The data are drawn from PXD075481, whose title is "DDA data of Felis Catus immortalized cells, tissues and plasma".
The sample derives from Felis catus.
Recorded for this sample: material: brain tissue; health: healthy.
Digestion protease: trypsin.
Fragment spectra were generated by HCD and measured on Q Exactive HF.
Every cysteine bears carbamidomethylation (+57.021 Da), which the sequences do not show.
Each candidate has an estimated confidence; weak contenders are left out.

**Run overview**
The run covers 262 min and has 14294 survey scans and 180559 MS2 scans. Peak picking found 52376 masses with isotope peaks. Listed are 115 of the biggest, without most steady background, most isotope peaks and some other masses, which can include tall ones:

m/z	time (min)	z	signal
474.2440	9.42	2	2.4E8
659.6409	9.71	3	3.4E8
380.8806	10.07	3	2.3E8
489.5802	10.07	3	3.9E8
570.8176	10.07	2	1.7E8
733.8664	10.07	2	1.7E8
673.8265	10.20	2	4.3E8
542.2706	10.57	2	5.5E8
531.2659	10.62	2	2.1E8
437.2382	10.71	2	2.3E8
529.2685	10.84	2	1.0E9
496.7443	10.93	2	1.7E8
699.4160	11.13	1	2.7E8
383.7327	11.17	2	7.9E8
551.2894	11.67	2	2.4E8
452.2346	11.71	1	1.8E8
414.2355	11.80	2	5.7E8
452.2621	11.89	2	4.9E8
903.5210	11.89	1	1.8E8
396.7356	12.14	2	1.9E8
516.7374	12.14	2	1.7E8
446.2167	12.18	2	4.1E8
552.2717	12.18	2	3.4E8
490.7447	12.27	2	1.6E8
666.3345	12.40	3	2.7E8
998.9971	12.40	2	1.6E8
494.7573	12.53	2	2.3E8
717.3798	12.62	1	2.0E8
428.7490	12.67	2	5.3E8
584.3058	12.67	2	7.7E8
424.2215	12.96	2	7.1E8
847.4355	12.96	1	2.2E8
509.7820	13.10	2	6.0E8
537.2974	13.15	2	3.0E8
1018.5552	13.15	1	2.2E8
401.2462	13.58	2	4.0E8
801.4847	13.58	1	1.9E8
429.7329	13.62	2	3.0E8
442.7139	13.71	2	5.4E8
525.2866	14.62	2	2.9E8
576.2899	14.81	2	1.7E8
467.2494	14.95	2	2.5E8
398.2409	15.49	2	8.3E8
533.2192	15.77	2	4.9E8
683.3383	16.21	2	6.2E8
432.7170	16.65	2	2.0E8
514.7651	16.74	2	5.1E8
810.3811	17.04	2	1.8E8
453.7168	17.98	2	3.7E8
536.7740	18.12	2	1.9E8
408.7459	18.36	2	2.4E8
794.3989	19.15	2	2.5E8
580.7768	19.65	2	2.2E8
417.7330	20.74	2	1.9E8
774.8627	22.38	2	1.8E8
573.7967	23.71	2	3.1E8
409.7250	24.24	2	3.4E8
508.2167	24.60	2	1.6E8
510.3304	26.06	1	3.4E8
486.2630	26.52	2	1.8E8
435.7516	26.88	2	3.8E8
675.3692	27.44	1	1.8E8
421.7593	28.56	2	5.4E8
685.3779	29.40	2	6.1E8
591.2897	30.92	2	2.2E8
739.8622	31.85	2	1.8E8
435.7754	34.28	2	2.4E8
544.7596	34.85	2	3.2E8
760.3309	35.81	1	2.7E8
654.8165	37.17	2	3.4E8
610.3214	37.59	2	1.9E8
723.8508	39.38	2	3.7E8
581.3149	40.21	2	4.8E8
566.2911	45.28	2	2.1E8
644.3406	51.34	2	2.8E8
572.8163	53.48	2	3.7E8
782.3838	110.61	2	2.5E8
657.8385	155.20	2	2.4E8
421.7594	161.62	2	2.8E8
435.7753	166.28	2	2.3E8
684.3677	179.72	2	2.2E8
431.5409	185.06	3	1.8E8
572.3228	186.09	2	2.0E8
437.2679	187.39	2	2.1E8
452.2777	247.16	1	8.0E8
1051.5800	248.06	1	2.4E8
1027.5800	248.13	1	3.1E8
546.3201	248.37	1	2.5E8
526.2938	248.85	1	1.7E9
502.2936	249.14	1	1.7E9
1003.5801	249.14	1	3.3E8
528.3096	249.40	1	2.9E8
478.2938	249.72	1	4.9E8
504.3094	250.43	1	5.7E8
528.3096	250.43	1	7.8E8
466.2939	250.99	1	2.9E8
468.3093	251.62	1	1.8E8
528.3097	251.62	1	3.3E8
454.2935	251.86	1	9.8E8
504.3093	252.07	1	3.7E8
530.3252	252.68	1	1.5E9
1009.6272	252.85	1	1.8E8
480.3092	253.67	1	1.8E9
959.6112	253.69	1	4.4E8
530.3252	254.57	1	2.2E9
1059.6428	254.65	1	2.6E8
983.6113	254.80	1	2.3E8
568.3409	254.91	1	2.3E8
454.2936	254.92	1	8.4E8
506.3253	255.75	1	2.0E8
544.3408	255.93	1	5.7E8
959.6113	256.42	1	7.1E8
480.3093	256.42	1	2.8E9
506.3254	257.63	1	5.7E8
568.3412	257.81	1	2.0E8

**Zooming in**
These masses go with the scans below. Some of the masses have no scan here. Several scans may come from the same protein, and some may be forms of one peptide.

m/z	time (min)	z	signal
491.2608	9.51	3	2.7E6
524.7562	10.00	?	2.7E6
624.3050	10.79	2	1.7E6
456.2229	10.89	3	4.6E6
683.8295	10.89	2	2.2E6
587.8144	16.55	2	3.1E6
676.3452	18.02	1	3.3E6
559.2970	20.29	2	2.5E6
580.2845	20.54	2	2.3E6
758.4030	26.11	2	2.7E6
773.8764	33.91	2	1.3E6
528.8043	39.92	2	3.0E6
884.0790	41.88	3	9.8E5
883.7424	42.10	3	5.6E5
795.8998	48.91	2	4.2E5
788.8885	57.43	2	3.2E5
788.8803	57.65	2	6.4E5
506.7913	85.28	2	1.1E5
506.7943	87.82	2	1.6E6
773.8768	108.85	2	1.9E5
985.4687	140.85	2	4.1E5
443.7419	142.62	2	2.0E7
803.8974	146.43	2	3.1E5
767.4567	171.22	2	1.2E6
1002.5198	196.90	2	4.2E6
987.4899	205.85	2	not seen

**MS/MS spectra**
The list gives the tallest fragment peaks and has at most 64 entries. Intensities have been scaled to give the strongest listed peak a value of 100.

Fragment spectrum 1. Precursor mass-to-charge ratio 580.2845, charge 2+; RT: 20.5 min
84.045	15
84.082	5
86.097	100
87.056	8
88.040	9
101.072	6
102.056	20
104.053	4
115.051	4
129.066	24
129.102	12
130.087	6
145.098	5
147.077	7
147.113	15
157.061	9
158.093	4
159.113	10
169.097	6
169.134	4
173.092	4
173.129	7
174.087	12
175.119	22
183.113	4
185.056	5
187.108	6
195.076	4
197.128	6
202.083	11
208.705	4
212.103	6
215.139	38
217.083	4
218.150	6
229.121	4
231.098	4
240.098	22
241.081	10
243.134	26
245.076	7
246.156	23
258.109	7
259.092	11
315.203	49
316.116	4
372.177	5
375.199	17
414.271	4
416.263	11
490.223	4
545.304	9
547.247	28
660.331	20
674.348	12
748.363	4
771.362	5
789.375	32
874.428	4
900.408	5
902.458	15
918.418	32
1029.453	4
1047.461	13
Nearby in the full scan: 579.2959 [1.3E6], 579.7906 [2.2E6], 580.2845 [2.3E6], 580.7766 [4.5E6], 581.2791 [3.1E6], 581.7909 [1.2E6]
What each peak is: 175.119 y_1+ +R, 246.156 y_2+ +A, 416.263 y_4+ +AV, 545.304 y_5+ +E, 674.348 y_6+ +E, 789.375 y_7+ +D, 902.458 y_8+ +L, 258.109 b_2+ +EQ, 158.093 y_1-NH3+, 771.362 y_7-H2O+, 240.098 b_2-H2O+, 241.081 b_2-NH3+, 102.056 a_1+, 84.045 imm. E-H2O, 86.097 imm. L/I, 88.040 imm. D, 101.072 imm. Q
Hits:
1. EQLDEEAVAR - 99%
Probably co-isolated: IEEELGDEAR/2 at m/z 580.77, with 243.134 b_2+, 372.177 b_3+, 375.199 y_3+, 490.223 y_4+, 547.247 y_5+, 660.331 y_6+, 918.418 y_8+, 1047.461 y_9+

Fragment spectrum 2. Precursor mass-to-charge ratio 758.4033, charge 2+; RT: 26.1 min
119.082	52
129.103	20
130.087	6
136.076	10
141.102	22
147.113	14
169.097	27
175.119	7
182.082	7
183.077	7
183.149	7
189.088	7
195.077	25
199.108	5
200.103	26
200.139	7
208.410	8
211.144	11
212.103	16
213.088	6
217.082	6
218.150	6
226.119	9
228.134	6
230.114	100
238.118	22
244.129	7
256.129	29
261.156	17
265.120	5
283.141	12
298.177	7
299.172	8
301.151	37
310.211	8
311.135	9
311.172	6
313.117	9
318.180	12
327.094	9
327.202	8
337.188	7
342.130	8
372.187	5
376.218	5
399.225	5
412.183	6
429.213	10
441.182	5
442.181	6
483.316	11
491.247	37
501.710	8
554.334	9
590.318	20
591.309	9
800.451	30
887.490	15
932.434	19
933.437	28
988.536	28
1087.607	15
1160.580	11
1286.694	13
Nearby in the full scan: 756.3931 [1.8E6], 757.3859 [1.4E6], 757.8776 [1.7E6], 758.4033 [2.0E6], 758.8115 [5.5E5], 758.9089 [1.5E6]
What each peak is: 147.113 y_1+ +K, 261.156 y_2+ +N, 491.247 y_4+ +TE, 590.318 y_5+ +V, 800.451 y_7+ +PI, 887.490 y_8+ +S, 988.536 y_9+ +T, 1087.607 y_10+ +V, 1286.694 y_12+ +AQ, 230.114 b_2+ +TQ, 301.151 b_3+ +A, 429.213 b_4+ +Q, 129.103 y_1-H2O+, 130.087 y_1-NH3+, 244.129 y_2-NH3+, 372.187 y_3-H2O+, 212.103 b_2-H2O+, 213.088 b_2-NH3+, 283.141 b_3-H2O+, 412.183 b_4-NH3+, 183.149 internal PI-CO, 189.088 internal TS, 200.103 internal QA, 200.139 internal QV-CO, 211.144 internal PI, 228.134 internal QV, 298.177 internal SPI, 299.172 internal AQV, 310.211 internal PIV, 399.225 internal TSPI
Hits:
1. TQAQVTSPIVTENK - 99%

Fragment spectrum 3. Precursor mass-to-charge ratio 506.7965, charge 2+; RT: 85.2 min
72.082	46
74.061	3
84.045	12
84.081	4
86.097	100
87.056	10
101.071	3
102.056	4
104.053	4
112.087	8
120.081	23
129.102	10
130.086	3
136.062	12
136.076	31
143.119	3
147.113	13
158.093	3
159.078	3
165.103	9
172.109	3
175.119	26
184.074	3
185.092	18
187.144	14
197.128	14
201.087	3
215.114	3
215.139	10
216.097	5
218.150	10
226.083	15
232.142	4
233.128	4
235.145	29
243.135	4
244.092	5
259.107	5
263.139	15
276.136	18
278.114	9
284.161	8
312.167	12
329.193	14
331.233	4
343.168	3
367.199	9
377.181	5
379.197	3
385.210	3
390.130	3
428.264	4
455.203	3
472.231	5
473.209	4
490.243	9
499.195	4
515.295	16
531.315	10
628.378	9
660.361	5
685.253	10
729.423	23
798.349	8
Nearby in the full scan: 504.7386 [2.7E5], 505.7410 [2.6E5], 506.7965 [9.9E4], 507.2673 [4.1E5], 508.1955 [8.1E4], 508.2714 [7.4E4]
What each peak is: 175.119 y_1+ +R, 232.142 y_2+ +G, 329.193 y_3+ +P, 428.264 y_4+ +V, 515.295 y_5+ +S, 628.378 y_6+ +L, 729.423 y_7+ +T, 185.092 b_2+ +[Acetyl]-AA, 284.161 b_3+ +V, 385.210 b_4+ +T, 158.093 y_1-NH3+, 215.114 y_2-NH3+, 312.167 y_3-NH3+, 367.199 b_4-H2O+, 187.144 internal TL-CO, 197.128 internal VP, 215.139 internal TL, 72.082 imm. V, 74.061 imm. T, 86.097 imm. L/I, 112.087 imm. R-NH3
Hits:
1. [Acetyl]-AAVTLSVPGR - 99%

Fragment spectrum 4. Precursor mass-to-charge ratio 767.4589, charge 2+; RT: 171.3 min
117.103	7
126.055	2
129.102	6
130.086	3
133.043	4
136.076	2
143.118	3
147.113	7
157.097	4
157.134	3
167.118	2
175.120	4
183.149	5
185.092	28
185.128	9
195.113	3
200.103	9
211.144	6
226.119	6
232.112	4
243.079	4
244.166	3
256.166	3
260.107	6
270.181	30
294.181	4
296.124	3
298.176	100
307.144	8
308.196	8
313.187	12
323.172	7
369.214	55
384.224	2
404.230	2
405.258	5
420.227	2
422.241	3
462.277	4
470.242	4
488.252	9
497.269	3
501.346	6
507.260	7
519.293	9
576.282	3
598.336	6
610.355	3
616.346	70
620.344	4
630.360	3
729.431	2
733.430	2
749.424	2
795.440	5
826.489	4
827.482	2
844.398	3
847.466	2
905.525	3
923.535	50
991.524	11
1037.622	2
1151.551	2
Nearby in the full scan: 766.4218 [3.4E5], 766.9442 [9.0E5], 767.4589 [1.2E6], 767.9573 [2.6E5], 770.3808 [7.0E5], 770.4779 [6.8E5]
What each peak is: none made
Hits: unknown

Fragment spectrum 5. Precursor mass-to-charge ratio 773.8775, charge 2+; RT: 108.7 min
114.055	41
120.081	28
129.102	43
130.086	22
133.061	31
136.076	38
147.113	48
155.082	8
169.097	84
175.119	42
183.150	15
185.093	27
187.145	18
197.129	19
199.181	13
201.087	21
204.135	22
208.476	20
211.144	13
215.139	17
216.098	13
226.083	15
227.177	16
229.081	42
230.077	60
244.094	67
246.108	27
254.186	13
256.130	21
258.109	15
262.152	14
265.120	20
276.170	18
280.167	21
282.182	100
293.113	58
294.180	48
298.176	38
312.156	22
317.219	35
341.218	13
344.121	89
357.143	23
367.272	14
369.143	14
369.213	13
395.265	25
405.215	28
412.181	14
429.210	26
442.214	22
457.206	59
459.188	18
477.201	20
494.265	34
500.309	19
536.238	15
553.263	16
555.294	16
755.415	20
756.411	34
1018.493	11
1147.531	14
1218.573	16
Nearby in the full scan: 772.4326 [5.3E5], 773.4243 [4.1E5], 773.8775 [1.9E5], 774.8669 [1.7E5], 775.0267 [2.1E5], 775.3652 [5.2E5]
What each peak is: 175.119 y_1+ +R, 262.152 y_2+ +S, 1018.493 y_8+, 1147.531 y_9+ +E, 1218.573 y_10+ +A, 312.156 b_3-NH3+
Hits:
1. LSQAEEQLEQESR - 90%

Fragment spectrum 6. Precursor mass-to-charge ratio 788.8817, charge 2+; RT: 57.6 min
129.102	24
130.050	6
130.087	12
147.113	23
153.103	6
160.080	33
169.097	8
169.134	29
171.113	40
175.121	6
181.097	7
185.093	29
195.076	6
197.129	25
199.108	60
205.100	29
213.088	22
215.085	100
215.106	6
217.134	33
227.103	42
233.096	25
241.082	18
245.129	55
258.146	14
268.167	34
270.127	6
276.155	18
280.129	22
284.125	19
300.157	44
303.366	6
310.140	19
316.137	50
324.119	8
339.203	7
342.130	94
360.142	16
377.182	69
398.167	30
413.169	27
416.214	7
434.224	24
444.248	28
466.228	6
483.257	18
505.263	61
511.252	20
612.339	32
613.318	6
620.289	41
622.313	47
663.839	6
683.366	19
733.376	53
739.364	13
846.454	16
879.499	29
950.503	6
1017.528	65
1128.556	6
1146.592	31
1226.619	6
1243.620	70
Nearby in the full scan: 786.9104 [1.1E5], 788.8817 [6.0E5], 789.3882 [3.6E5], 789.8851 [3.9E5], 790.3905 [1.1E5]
What each peak is: 147.113 y_1+ +K, 276.155 y_2+ +E, 434.224 y_4+ +GT, 505.263 y_5+ +A, 620.289 y_6+ +D, 733.376 y_7+ +L, 846.454 y_8+ +I, 1017.528 y_10+ +GN, 1243.620 y_12+ +PE, 622.313 y_12++, 233.096 b_2+ +MT, 129.102 y_1-H2O+, 130.087 y_1-NH3+, 258.146 y_2-H2O+, 416.214 y_4-H2O+, 1128.556 y_11-H2O+, 215.085 b_2-H2O+, 316.137 b_3-H2O+, 205.100 a_2+, 284.125 internal PEG, 300.157 internal TTP, 398.167 internal PEGN, 511.252 internal PEGNI
Hits:
1. MTTPEGNILDAGTEK - 99%

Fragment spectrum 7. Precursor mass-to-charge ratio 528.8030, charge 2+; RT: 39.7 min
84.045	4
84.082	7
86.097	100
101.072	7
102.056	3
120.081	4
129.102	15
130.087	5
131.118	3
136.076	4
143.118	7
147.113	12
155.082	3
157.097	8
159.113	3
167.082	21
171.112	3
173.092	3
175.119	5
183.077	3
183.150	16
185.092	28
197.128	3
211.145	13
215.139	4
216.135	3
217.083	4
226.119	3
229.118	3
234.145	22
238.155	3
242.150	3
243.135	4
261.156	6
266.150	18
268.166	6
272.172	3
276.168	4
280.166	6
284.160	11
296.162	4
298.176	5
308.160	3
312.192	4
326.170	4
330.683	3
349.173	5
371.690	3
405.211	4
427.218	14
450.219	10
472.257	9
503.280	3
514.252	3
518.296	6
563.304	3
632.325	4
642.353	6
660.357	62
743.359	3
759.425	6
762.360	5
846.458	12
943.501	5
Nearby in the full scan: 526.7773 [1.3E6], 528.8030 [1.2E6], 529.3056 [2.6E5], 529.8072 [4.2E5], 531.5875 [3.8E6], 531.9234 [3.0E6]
What each peak is: 147.113 y_1+ +K, 234.145 y_2+ +S, 349.173 y_3+ +D, 450.219 y_4+ +T, 563.304 y_5+ +L, 660.357 y_6+ +P, 330.683 y_6++, 759.425 y_7+ +V, 846.458 y_8+ +S, 472.257 y_9++ +P, 211.145 b_2+ +IP, 298.176 b_3+ +S, 129.102 y_1-H2O+, 130.087 y_1-NH3+, 216.135 y_2-H2O+, 642.353 y_6-H2O+, 280.166 b_3-H2O+, 183.150 a_2+, 157.097 internal PS-CO, 167.082 internal PS-H2O, 185.092 internal PS, 197.128 internal VP, 215.139 internal LT, 217.083 internal TD, 266.150 internal PSV-H2O, 284.160 internal PSV, 312.192 internal PLT, 427.218 internal PLTD, 514.252 internal PLTDS, 84.082 imm. K-NH3, 86.097 imm. L/I
Hits:
1. IPSVPLTDSK - 99%

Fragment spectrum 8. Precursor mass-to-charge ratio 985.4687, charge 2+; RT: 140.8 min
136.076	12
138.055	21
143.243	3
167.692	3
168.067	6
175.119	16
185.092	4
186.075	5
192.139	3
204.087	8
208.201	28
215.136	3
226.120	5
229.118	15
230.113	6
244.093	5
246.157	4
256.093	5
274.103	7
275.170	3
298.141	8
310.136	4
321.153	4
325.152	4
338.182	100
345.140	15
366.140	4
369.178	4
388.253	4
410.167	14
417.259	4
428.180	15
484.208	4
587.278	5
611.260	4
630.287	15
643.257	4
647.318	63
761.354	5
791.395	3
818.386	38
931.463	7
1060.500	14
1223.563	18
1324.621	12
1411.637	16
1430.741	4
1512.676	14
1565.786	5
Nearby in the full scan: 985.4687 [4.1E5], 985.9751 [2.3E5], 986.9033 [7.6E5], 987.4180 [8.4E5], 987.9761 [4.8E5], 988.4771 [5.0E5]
What each peak is: 175.119 y_1+ +R, 338.182 y_2+ +Y, 647.318 y_5+ +PPD, 761.354 y_6+ +N, 818.386 y_7+ +G, 931.463 y_8+ +I, 1060.500 y_9+ +E, 1223.563 y_10+ +Y, 1324.621 y_11+ +T, 1411.637 y_12+ +S, 1512.676 y_13+ +T, 229.118 b_2+ +ID, 321.153 y_2-NH3+, 630.287 y_5-NH3+, 298.141 b_3-H2O+, 369.178 b_4-H2O+, 230.113 internal SAA, 256.093 internal DSA-H2O, 274.103 internal DSA, 345.140 internal DSAA, 136.076 imm. Y
Hits:
1. IDSAATSTYEIGNPPDYR - 99%

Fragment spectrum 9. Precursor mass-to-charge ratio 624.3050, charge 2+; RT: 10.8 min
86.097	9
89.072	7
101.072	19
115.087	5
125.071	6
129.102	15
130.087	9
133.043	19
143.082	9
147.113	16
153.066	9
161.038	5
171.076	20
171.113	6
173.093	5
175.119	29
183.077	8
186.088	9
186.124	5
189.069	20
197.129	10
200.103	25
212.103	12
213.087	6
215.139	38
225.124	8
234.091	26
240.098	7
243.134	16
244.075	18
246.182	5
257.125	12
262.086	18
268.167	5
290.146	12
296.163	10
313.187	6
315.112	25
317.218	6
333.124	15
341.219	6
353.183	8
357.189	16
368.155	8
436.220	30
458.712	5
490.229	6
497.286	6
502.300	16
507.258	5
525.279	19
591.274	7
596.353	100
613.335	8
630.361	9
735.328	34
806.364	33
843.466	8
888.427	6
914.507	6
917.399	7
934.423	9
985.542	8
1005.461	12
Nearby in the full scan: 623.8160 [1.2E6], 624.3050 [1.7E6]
What each peak is: 175.119 y_1+ +R, 290.146 y_2+ +D, 490.229 y_4+ +AE, 591.274 y_5+ +T, 735.328 y_7+ +GS, 806.364 y_8+ +A, 934.423 y_9+ +Q, 1005.461 y_10+ +A, 243.134 b_2+ +EL, 917.399 y_9-NH3+, 458.712 y_9-H2O++, 225.124 b_2-H2O+, 296.163 b_3-H2O+, 215.139 a_2+, 257.125 internal QAG, 313.187 internal LAQ, 86.097 imm. L/I, 101.072 imm. Q
Hits:
1. ELAQAGSTAEDR - 99%
Probably co-isolated: CTAANVQGQAVK/2 at m/z 623.81, with 147.113 y_1+, 246.182 y_2+, 262.086 b_2+, 317.218 y_3+, 333.124 b_3+, 502.300 y_5+, 630.361 y_6+, 843.466 y_8+, 914.507 y_9+, 985.542 y_10+

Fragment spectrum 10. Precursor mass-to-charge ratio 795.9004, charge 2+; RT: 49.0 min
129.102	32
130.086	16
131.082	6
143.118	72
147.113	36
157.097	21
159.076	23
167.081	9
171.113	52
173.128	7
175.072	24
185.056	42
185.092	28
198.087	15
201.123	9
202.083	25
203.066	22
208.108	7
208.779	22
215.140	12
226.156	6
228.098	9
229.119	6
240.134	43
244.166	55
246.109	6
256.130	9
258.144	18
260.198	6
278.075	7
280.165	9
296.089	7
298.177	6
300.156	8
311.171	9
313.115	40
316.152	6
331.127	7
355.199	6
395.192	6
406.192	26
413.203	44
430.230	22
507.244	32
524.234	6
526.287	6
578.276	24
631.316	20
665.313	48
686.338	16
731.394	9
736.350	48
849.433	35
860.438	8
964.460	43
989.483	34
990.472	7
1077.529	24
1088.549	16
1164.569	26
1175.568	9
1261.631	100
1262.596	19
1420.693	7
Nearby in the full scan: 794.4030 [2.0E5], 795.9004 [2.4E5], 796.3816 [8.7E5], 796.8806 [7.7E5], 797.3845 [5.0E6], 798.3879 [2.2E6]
What each peak is: 147.113 y_1+ +K, 244.166 y_2+ +P, 430.230 y_4+ +GE, 731.394 y_7+ +STL, 860.438 y_8+ +E, 989.483 y_9+ +E, 1088.549 y_10+ +V, 1420.693 y_14+, 171.113 b_2+ +AV, 258.144 b_3+ +S, 129.102 y_1-H2O+, 130.086 y_1-NH3+, 226.156 y_2-H2O+, 355.199 y_3-H2O+, 413.203 y_4-NH3+, 526.287 y_5-NH3+, 240.134 b_3-H2O+, 311.171 b_4-H2O+, 143.118 a_2+, 228.098 internal SAS-H2O, 246.109 internal SAS, 300.156 internal LGE, 316.152 internal SVE
Hits:
1. AVSASSVEESTLGEPK - 99%
Probably co-isolated: DSQPSLDLASATSGDK/2 at m/z 796.39, with 203.066 b_2+, 331.127 b_3+, 406.192 y_4+, 507.244 y_5+, 578.276 y_6+, 665.313 y_7+, 736.350 y_8+, 849.433 y_9+, 964.460 y_10+, 1164.569 y_12+, 1261.631 y_13+

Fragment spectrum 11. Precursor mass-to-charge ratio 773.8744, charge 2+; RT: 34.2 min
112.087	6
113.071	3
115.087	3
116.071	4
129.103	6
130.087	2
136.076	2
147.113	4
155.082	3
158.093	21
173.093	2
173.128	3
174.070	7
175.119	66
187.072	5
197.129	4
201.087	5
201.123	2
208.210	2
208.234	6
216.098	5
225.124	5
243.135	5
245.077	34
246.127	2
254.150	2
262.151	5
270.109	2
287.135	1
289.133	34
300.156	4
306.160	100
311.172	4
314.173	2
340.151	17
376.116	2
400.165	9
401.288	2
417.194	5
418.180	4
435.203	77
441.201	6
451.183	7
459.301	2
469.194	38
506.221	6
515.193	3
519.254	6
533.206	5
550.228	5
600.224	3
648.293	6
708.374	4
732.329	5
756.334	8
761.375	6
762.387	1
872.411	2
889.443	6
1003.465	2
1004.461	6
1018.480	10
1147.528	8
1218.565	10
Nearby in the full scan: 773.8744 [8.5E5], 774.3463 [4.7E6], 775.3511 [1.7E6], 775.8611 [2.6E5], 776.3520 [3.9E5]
The same precursor as scan 5, but 75 min earlier. Shared peaks include scan 5's y_1+, y_2+, y_8+, y_9+ and y_10+.
What each peak is: 175.119 y_1+ +R, 262.151 y_2+ +S, 519.254 y_4+ +QE, 648.293 y_5+ +E, 761.375 y_6+ +L, 889.443 y_7+ +Q, 1018.480 y_8+ +E, 1147.528 y_9+ +E, 1218.565 y_10+ +A, 201.123 b_2+ +LS, 158.093 y_1-NH3+, 872.411 y_7-NH3+, 311.172 b_3-H2O+, 173.128 a_2+, 287.135 internal SQA, 112.087 imm. R-NH3
Hits:
1. LSQAEEQLEQESR - 99%

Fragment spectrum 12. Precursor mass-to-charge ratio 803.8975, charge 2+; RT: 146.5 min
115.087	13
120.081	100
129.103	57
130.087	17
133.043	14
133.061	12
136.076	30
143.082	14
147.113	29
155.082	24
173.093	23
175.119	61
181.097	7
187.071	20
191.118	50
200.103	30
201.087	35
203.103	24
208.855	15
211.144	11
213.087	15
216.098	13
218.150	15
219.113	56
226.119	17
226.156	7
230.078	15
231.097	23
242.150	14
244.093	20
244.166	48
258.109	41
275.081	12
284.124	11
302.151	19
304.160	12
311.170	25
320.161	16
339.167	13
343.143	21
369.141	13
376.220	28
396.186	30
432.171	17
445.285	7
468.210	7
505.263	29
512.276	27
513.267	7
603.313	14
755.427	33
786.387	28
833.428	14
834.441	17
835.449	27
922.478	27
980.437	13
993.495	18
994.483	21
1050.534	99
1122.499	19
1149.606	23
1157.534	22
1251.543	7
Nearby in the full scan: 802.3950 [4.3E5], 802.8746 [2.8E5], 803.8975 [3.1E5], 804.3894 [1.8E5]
What each peak is: 175.119 y_1+ +R, 835.449 y_9+, 922.478 y_10+ +S, 1050.534 y_12+ +GA, 1149.606 y_13+ +V, 201.087 b_2+ +AE, 258.109 b_3+ +G, 369.141 b_4-H2O+, 173.093 a_2+, 200.103 internal GAA, 216.098 internal GAS, 302.151 internal ATF-H2O, 320.161 internal ATF, 120.081 imm. F
Hits:
1. AEGEAVGASGAAAAATFR - 90%

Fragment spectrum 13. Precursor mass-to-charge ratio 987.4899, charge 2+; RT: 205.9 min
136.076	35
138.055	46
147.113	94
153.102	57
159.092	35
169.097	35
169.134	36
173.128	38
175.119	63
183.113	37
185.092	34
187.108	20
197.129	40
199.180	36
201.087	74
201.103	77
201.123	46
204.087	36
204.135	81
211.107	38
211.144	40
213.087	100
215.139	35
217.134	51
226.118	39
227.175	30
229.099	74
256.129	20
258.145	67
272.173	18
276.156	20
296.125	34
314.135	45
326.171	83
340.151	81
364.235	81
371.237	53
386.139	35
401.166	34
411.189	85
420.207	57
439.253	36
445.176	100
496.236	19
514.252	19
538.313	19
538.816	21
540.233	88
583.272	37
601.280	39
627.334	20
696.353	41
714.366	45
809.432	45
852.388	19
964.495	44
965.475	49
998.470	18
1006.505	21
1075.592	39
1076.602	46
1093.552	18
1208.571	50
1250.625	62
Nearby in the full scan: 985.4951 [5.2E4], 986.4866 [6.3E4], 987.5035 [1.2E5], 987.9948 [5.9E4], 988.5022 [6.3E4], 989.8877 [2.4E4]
What each peak is: 147.113 y_1+ +K, 204.135 y_2+ +G, 420.207 y_4+ +SE, 852.388 y_8+, 965.475 y_9+ +L, 1093.552 y_10+ +K, 1208.571 y_11+ +D, 211.107 b_2+ +[Gln->pyro-Glu]-QV, 340.151 b_3+ +E, 411.189 b_4+ +A, 540.233 b_5+ +E, 187.108 y_2-NH3+, 183.113 a_2+
Hits:
1. [Gln->pyro-Glu]-QVEAELIDKLDSMVSEGK - 99%

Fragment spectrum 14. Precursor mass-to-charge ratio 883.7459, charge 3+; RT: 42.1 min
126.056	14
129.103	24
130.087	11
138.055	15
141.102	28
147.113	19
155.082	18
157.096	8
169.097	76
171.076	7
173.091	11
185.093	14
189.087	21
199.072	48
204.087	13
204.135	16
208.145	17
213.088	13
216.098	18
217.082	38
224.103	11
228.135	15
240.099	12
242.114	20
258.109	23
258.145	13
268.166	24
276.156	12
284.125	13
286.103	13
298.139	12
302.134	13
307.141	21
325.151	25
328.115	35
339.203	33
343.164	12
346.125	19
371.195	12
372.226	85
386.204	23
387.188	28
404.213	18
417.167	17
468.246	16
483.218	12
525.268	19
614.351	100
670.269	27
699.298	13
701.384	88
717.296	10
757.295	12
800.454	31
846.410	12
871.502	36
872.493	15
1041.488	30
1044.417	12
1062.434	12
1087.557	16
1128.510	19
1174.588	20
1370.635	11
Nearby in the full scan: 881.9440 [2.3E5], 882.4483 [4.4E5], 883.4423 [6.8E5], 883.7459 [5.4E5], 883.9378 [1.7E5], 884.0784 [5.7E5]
What each peak is: 147.113 y_1+ +K, 276.156 y_2+ +E, 404.213 y_3+ +Q, 614.351 y_5+ +PL, 701.384 y_6+ +S, 800.454 y_7+ +V, 1087.557 y_10+ +SEA, 1174.588 y_11+ +S, 217.082 b_2+ +DT, 346.125 b_3+ +E, 417.167 b_4+ +A, 1062.434 b_11+, 129.103 y_1-H2O+, 130.087 y_1-NH3+, 258.145 y_2-H2O+, 386.204 y_3-H2O+, 387.188 y_3-NH3+, 199.072 b_2-H2O+, 328.115 b_3-H2O+, 1044.417 b_11-H2O+, 189.087 a_2+, 155.082 internal PG, 157.096 internal SP-CO, 173.091 internal TA, 185.093 internal SP, 216.098 internal SQ, 224.103 internal PGS-H2O, 240.099 internal QE-H2O, 242.114 internal PGS, 258.109 internal QE, 284.125 internal TEA-H2O, 302.134 internal TEA, 339.203 internal PLQ, 343.164 internal TPGS, 371.195 internal LQE, 468.246 internal PLQE
Hits:
1. DTEAGGSQSQTPGSTASSEAVSPLQEK - 99%

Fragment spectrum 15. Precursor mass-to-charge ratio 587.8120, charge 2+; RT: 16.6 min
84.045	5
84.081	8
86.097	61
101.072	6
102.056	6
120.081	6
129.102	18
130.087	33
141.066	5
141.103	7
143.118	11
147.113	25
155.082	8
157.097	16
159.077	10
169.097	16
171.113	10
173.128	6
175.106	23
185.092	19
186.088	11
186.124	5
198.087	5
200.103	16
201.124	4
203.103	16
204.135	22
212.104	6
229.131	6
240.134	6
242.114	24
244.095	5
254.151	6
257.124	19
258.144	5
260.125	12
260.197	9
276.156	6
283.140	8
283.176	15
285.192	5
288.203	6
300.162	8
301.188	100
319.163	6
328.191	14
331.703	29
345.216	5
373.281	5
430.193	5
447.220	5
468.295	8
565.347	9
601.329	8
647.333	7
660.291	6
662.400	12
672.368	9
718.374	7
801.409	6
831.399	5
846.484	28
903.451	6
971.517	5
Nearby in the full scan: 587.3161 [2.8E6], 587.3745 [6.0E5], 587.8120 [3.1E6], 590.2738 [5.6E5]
What each peak is: none made
Hits: unidentified
Part of the spectrum fits: AAGGAPSPPPPVR/2 at m/z 587.32, with 200.103 b_3+, 257.124 b_4+, 468.295 y_4+, 565.347 y_5+, 662.400 y_6+, 846.484 y_8+

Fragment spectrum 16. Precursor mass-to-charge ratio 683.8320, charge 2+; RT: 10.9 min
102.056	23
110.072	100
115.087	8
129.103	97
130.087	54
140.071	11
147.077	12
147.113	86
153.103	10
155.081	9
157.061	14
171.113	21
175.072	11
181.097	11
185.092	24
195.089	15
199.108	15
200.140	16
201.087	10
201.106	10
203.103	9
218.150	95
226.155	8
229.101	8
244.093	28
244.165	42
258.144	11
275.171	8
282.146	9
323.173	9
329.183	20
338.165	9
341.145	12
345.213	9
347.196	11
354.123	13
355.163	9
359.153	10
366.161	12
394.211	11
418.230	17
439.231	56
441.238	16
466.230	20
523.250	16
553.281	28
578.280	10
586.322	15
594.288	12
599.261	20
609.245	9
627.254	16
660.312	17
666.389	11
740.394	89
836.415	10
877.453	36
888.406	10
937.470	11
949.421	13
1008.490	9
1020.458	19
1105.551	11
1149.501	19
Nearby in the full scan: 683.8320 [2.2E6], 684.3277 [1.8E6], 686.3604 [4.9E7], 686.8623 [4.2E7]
What each peak is: 147.113 y_1+ +K, 218.150 y_2+ +A, 347.196 y_3+ +E, 418.230 y_4+ +A, 586.322 y_6+ +PA, 740.394 y_8+ +GP, 877.453 y_9+ +H, 439.231 y_9++, 1008.490 y_10+ +M, 1105.551 y_11+ +P, 553.281 y_11++, 175.072 b_2+ +SS, 359.153 b_4+ +SP, 627.254 b_6+ +MH, 949.421 b_10+, 1020.458 b_11+ +A, 1149.501 b_12+ +E, 129.103 y_1-H2O+, 130.087 y_1-NH3+, 200.140 y_2-H2O+, 329.183 y_3-H2O+, 157.061 b_2-H2O+, 244.093 b_3-H2O+, 341.145 b_4-H2O+, 609.245 b_6-H2O+, 147.077 a_2+, 599.261 a_6+, 155.081 internal GP, 185.092 internal SP, 195.089 internal HG, 201.087 internal AE, 201.106 internal PM-CO, 229.101 internal PM, 323.173 internal GPPA, 366.161 internal PMH, 466.230 internal PPAAE, 102.056 imm. E, 110.072 imm. H
Hits:
1. SSSPMHGPPAAEAK - 98%

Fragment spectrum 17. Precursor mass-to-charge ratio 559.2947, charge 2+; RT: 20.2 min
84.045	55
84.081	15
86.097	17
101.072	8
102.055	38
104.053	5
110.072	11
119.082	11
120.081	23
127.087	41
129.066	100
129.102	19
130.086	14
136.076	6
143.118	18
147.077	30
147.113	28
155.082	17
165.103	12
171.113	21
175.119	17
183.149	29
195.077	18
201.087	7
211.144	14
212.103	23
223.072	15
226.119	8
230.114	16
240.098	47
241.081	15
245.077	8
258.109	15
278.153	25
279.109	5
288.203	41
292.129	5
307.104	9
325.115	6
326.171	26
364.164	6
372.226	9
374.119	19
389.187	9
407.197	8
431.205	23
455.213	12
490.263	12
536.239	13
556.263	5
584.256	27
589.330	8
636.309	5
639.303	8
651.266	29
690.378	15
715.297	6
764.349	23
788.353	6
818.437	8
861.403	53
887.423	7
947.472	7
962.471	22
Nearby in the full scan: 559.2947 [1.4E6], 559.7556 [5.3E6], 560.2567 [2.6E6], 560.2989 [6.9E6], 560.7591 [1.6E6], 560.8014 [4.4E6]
What each peak is: 175.119 y_1+ +R, 288.203 y_2+ +L, 490.263 y_4+ +SD, 589.330 y_5+ +V, 690.378 y_6+ +T, 818.437 y_7+ +Q, 947.472 y_8+ +E, 171.113 b_2+ +VA, 143.118 a_2+, 84.045 imm. E-H2O, 86.097 imm. L/I, 101.072 imm. Q, 102.055 imm. E
Hits:
1. VAEQTVSDLR - 90%
Probably co-isolated: EQPLDEEMK/2 at m/z 559.75, with 147.113 y_1+, 258.109 b_2+, 278.153 y_2+, 407.197 y_3+, 536.239 y_4+, 651.266 y_5+, 764.349 y_6+, 861.403 y_7+

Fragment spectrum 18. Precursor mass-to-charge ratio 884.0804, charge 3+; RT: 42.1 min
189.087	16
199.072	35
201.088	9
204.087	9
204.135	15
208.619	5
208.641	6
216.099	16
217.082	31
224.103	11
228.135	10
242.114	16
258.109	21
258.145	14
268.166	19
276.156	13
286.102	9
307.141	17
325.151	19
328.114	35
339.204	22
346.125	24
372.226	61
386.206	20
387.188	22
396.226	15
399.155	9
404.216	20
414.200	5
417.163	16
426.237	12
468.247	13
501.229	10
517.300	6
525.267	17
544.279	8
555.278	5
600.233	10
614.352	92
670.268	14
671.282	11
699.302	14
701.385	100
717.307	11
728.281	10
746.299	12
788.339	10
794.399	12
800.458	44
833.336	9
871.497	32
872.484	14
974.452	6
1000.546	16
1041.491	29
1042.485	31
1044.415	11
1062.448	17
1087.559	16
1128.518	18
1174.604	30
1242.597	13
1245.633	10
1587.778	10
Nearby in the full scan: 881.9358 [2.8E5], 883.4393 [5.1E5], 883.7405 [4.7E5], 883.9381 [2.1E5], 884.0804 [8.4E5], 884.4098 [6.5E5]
What each peak is: 276.156 y_2+ +EK, 404.216 y_3+ +Q, 517.300 y_4+ +L, 614.352 y_5+ +P, 701.385 y_6+ +S, 800.458 y_7+ +V, 871.497 y_8+ +A, 1000.546 y_9+ +E, 1087.559 y_10+ +S, 544.279 y_10++, 1174.604 y_11+ +S, 1245.633 y_12+ +A, 1587.778 y_16+, 794.399 y_16++, 217.082 b_2+ +DT, 346.125 b_3+ +E, 417.163 b_4+ +A, 746.299 b_8+, 833.336 b_9+ +S, 1062.448 b_11+ +QT, 258.145 y_2-H2O+, 386.206 y_3-H2O+, 387.188 y_3-NH3+, 199.072 b_2-H2O+, 328.114 b_3-H2O+, 399.155 b_4-H2O+, 600.233 b_7-H2O+, 728.281 b_8-H2O+, 1044.415 b_11-H2O+, 189.087 a_2+, 201.088 internal EA, 216.099 internal SQ, 224.103 internal PGS-H2O, 242.114 internal PGS, 258.109 internal QE, 339.204 internal PLQ, 414.200 internal SQTP, 426.237 internal SPLQ, 468.247 internal PLQE, 501.229 internal PGSTAS
Hits:
1. DTEAGGSQSQTPGSTASSEAVSPLQEK with an M+1 precursor - 99%

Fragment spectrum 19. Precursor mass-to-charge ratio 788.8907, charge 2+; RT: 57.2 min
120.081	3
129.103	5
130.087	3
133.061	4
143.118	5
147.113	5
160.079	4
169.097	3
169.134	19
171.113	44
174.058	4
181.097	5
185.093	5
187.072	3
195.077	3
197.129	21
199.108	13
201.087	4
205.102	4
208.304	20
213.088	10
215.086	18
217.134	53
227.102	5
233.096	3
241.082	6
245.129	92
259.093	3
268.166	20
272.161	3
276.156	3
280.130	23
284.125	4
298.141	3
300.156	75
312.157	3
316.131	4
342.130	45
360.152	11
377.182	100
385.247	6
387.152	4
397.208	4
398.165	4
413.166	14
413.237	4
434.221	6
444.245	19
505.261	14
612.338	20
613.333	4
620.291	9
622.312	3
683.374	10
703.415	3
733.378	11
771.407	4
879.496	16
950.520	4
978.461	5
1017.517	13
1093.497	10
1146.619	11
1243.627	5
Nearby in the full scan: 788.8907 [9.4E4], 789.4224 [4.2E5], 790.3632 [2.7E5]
The same precursor as scan 6 and at about the same time. The peaks in common include scan 6's y_2+, y_4+, y_5+, y_6+, y_7+, y_10+, y_12+ and y_12++.
What each peak is: 147.113 y_1+ +K, 276.156 y_2+ +E, 434.221 y_4+ +GT, 505.261 y_5+ +A, 620.291 y_6+ +D, 733.378 y_7+ +L, 1017.517 y_10+ +GNI, 1243.627 y_12+ +PE, 622.312 y_12++, 233.096 b_2+ +MT, 129.103 y_1-H2O+, 130.087 y_1-NH3+, 215.086 b_2-H2O+, 316.131 b_3-H2O+, 205.102 a_2+
Hits:
1. MTTPEGNILDAGTEK - 90%

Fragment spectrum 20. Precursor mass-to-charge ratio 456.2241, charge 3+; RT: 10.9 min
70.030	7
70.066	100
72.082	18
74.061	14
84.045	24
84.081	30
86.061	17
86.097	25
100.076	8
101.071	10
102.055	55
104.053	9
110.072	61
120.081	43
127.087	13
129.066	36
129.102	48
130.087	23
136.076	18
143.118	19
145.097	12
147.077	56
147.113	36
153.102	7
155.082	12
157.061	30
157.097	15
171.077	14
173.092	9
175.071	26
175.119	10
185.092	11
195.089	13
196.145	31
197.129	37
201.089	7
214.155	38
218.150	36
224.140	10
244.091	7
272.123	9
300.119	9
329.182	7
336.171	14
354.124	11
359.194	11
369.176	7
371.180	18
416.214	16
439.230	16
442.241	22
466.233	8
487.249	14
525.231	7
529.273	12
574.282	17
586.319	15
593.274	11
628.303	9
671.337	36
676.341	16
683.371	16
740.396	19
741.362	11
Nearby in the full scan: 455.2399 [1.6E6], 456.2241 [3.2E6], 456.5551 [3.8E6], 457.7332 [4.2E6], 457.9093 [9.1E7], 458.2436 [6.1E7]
The same neutral mass as scan 16, in a different charge state and at about the same time. The peaks in common include that scan's b_2+, y_1+, y_2+, y_6+, y_8+ and y_9++.
What each peak is: 147.113 y_1+ +K, 74.061 y_1++, 218.150 y_2+ +A, 586.319 y_6+, 683.371 y_7+ +P, 740.396 y_8+ +G, 439.230 y_9++ +H, 175.071 b_2+ +SS, 129.102 y_1-H2O+, 130.087 y_1-NH3+, 329.182 y_3-H2O+, 157.061 b_2-H2O+, 244.091 b_3-H2O+, 147.077 a_2+, 272.123 internal SSP, 369.176 internal PAAE, 466.233 internal PPAAE, 70.066 imm. P, 84.045 imm. E-H2O, 84.081 imm. K-NH3, 102.055 imm. E, 104.053 imm. M, 110.072 imm. H
Hits:
1. SSSPMHGPPAAEAK - 99%

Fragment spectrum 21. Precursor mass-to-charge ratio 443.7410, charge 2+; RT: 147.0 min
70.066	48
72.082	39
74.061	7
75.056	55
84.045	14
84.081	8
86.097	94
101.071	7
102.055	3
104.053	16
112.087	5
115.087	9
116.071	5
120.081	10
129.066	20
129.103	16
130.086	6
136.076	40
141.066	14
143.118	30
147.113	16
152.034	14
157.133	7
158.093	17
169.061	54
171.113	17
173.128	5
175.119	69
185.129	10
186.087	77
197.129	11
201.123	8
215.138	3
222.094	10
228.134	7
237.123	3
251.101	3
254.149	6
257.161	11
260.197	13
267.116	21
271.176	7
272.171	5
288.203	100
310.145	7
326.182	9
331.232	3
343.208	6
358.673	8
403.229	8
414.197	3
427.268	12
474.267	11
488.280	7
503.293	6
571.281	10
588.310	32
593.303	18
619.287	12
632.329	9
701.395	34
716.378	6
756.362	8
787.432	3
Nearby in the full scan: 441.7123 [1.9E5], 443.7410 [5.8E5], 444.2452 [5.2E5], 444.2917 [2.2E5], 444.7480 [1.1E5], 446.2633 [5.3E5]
What each peak is: none made
Hits: unidentified

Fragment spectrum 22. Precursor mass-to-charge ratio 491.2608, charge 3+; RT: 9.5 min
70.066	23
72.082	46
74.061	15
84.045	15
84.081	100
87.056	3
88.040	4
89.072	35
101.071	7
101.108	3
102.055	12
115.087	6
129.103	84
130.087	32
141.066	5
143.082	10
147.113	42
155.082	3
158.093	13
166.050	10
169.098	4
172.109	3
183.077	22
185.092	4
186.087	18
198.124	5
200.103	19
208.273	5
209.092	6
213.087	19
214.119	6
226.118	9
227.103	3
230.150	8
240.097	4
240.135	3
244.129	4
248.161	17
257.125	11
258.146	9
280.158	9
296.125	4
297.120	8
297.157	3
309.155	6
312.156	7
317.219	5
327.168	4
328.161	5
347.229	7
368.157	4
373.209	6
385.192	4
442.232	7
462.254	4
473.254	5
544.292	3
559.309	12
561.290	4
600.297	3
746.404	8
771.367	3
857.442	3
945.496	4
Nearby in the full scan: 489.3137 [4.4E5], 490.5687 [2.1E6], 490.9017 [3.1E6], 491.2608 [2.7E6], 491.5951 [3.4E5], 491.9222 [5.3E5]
What each peak is: 147.113 y_1+ +K, 74.061 y_1++, 317.219 y_3+ +AV, 561.290 y_5+ +ED, 746.404 y_7+ +GK, 945.496 y_9+ +AQ, 473.254 y_9++, 544.292 y_11++ +AA, 200.103 b_2+ +AQ, 129.103 y_1-H2O+, 130.087 y_1-NH3+, 857.442 y_8-NH3+, 183.077 b_2-NH3+, 297.120 b_3-NH3+, 368.157 b_4-NH3+, 172.109 a_2+, 214.119 internal AAA, 257.125 internal NAA, 328.161 internal NAAA, 72.082 imm. V, 84.045 imm. E-H2O, 84.081 imm. K-NH3, 87.056 imm. N, 88.040 imm. D, 101.071 imm. Q, 101.108 imm. K, 102.055 imm. E
Hits:
1. AQNAAAAQGKEDAVK - 99%

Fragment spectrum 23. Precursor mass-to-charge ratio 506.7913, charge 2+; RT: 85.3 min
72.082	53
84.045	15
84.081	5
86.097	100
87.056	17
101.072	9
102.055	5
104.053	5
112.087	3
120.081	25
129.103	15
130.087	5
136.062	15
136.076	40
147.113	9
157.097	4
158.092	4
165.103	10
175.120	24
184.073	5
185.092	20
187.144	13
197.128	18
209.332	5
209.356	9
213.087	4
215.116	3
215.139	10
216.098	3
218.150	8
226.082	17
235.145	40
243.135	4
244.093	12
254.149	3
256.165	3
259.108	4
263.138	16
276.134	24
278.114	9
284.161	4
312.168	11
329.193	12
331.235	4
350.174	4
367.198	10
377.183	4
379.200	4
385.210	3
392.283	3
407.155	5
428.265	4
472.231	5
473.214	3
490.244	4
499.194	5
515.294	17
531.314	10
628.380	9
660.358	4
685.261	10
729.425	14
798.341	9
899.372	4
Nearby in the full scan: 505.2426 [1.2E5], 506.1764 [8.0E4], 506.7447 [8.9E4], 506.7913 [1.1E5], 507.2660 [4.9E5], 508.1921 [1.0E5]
The same precursor as scan 3 and at about the same time. Shared peaks include scan 3's b_3+, b_4+, y_1+, y_3+, y_4+, y_5+, y_6+ and y_7+.
What each peak is: 175.120 y_1+ +R, 329.193 y_3+ +PG, 428.265 y_4+ +V, 515.294 y_5+ +S, 628.380 y_6+ +L, 729.425 y_7+ +T, 185.092 b_2+ +[Acetyl]-AA, 284.161 b_3+ +V, 385.210 b_4+ +T, 158.092 y_1-NH3+, 215.116 y_2-NH3+, 312.168 y_3-NH3+, 367.198 b_4-H2O+, 157.097 a_2+, 256.165 a_3+, 254.149 internal VPG, 72.082 imm. V, 86.097 imm. L/I, 112.087 imm. R-NH3
Hits:
1. [Acetyl]-AAVTLSVPGR - 99%

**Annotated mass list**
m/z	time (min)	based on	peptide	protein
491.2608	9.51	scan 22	AQNAAAAQGKEDAVK	MYH14
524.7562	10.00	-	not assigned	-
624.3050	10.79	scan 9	ELAQAGSTAEDR	WASF3
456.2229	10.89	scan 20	SSSPMHGPPAAEAK	WASF3
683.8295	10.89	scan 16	SSSPMHGPPAAEAK	WASF3
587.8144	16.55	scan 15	not assigned	-
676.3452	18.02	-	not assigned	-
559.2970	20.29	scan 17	VAEQTVSDLR	MYH14
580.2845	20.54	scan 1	EQLDEEAVAR	MYH14
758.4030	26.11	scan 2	TQAQVTSPIVTENK	ARHGAP32
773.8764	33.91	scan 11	LSQAEEQLEQESR	MYH14
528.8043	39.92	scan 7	IPSVPLTDSK	ARHGAP32
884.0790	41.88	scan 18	DTEAGGSQSQTPGSTASSEAVSPLQEK with an M+1 precursor	ARHGAP32
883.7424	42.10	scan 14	DTEAGGSQSQTPGSTASSEAVSPLQEK	ARHGAP32
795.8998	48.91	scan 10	AVSASSVEESTLGEPK	HDAC6
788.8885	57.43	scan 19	MTTPEGNILDAGTEK	HDAC6
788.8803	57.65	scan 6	MTTPEGNILDAGTEK	HDAC6
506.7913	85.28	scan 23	[Acetyl]-AAVTLSVPGR	MYH14
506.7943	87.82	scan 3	[Acetyl]-AAVTLSVPGR	MYH14
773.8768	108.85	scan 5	LSQAEEQLEQESR	MYH14
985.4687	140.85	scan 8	IDSAATSTYEIGNPPDYR	Low molecular weight phosphotyrosine protein phosphatase (A0ABI7VQE3)
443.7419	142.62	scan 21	not assigned	-
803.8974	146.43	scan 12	AEGEAVGASGAAAAATFR	FAM177A1
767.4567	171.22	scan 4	not assigned	-
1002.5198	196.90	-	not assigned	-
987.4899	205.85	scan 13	[Gln->pyro-Glu]-QVEAELIDKLDSMVSEGK	DOCK3

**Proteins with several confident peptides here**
- Scans 1, 3, 5, 11, 17, 22 and 23: 5 peptides of Myosin heavy chain 14 (MYH14, A0ABI8A7B1). These scans cover residues 2-11, 1318-1327, 1504-1513, 1599-1613 and 1791-1803 of its 1949 residues.
- Scans 2, 7, 14 and 18: 3 peptides of Rho GTPase activating protein 32 (ARHGAP32, A0ABI7YGV3). These scans cover residues 647-660, 875-901 and 1205-1214 of its 2126 residues.
- Scans 6, 10 and 19: 2 peptides of Histone deacetylase domain-containing protein (HDAC6, A0ABI7WAT4). These scans cover residues 902-932 of its 1181 residues.
- Scans 9, 16 and 20: 2 peptides of Wiskott-Aldrich syndrome protein family member (WASF3, A0ABI7Z7J9). These scans cover residues 221-232 and 412-425 of its 499 residues.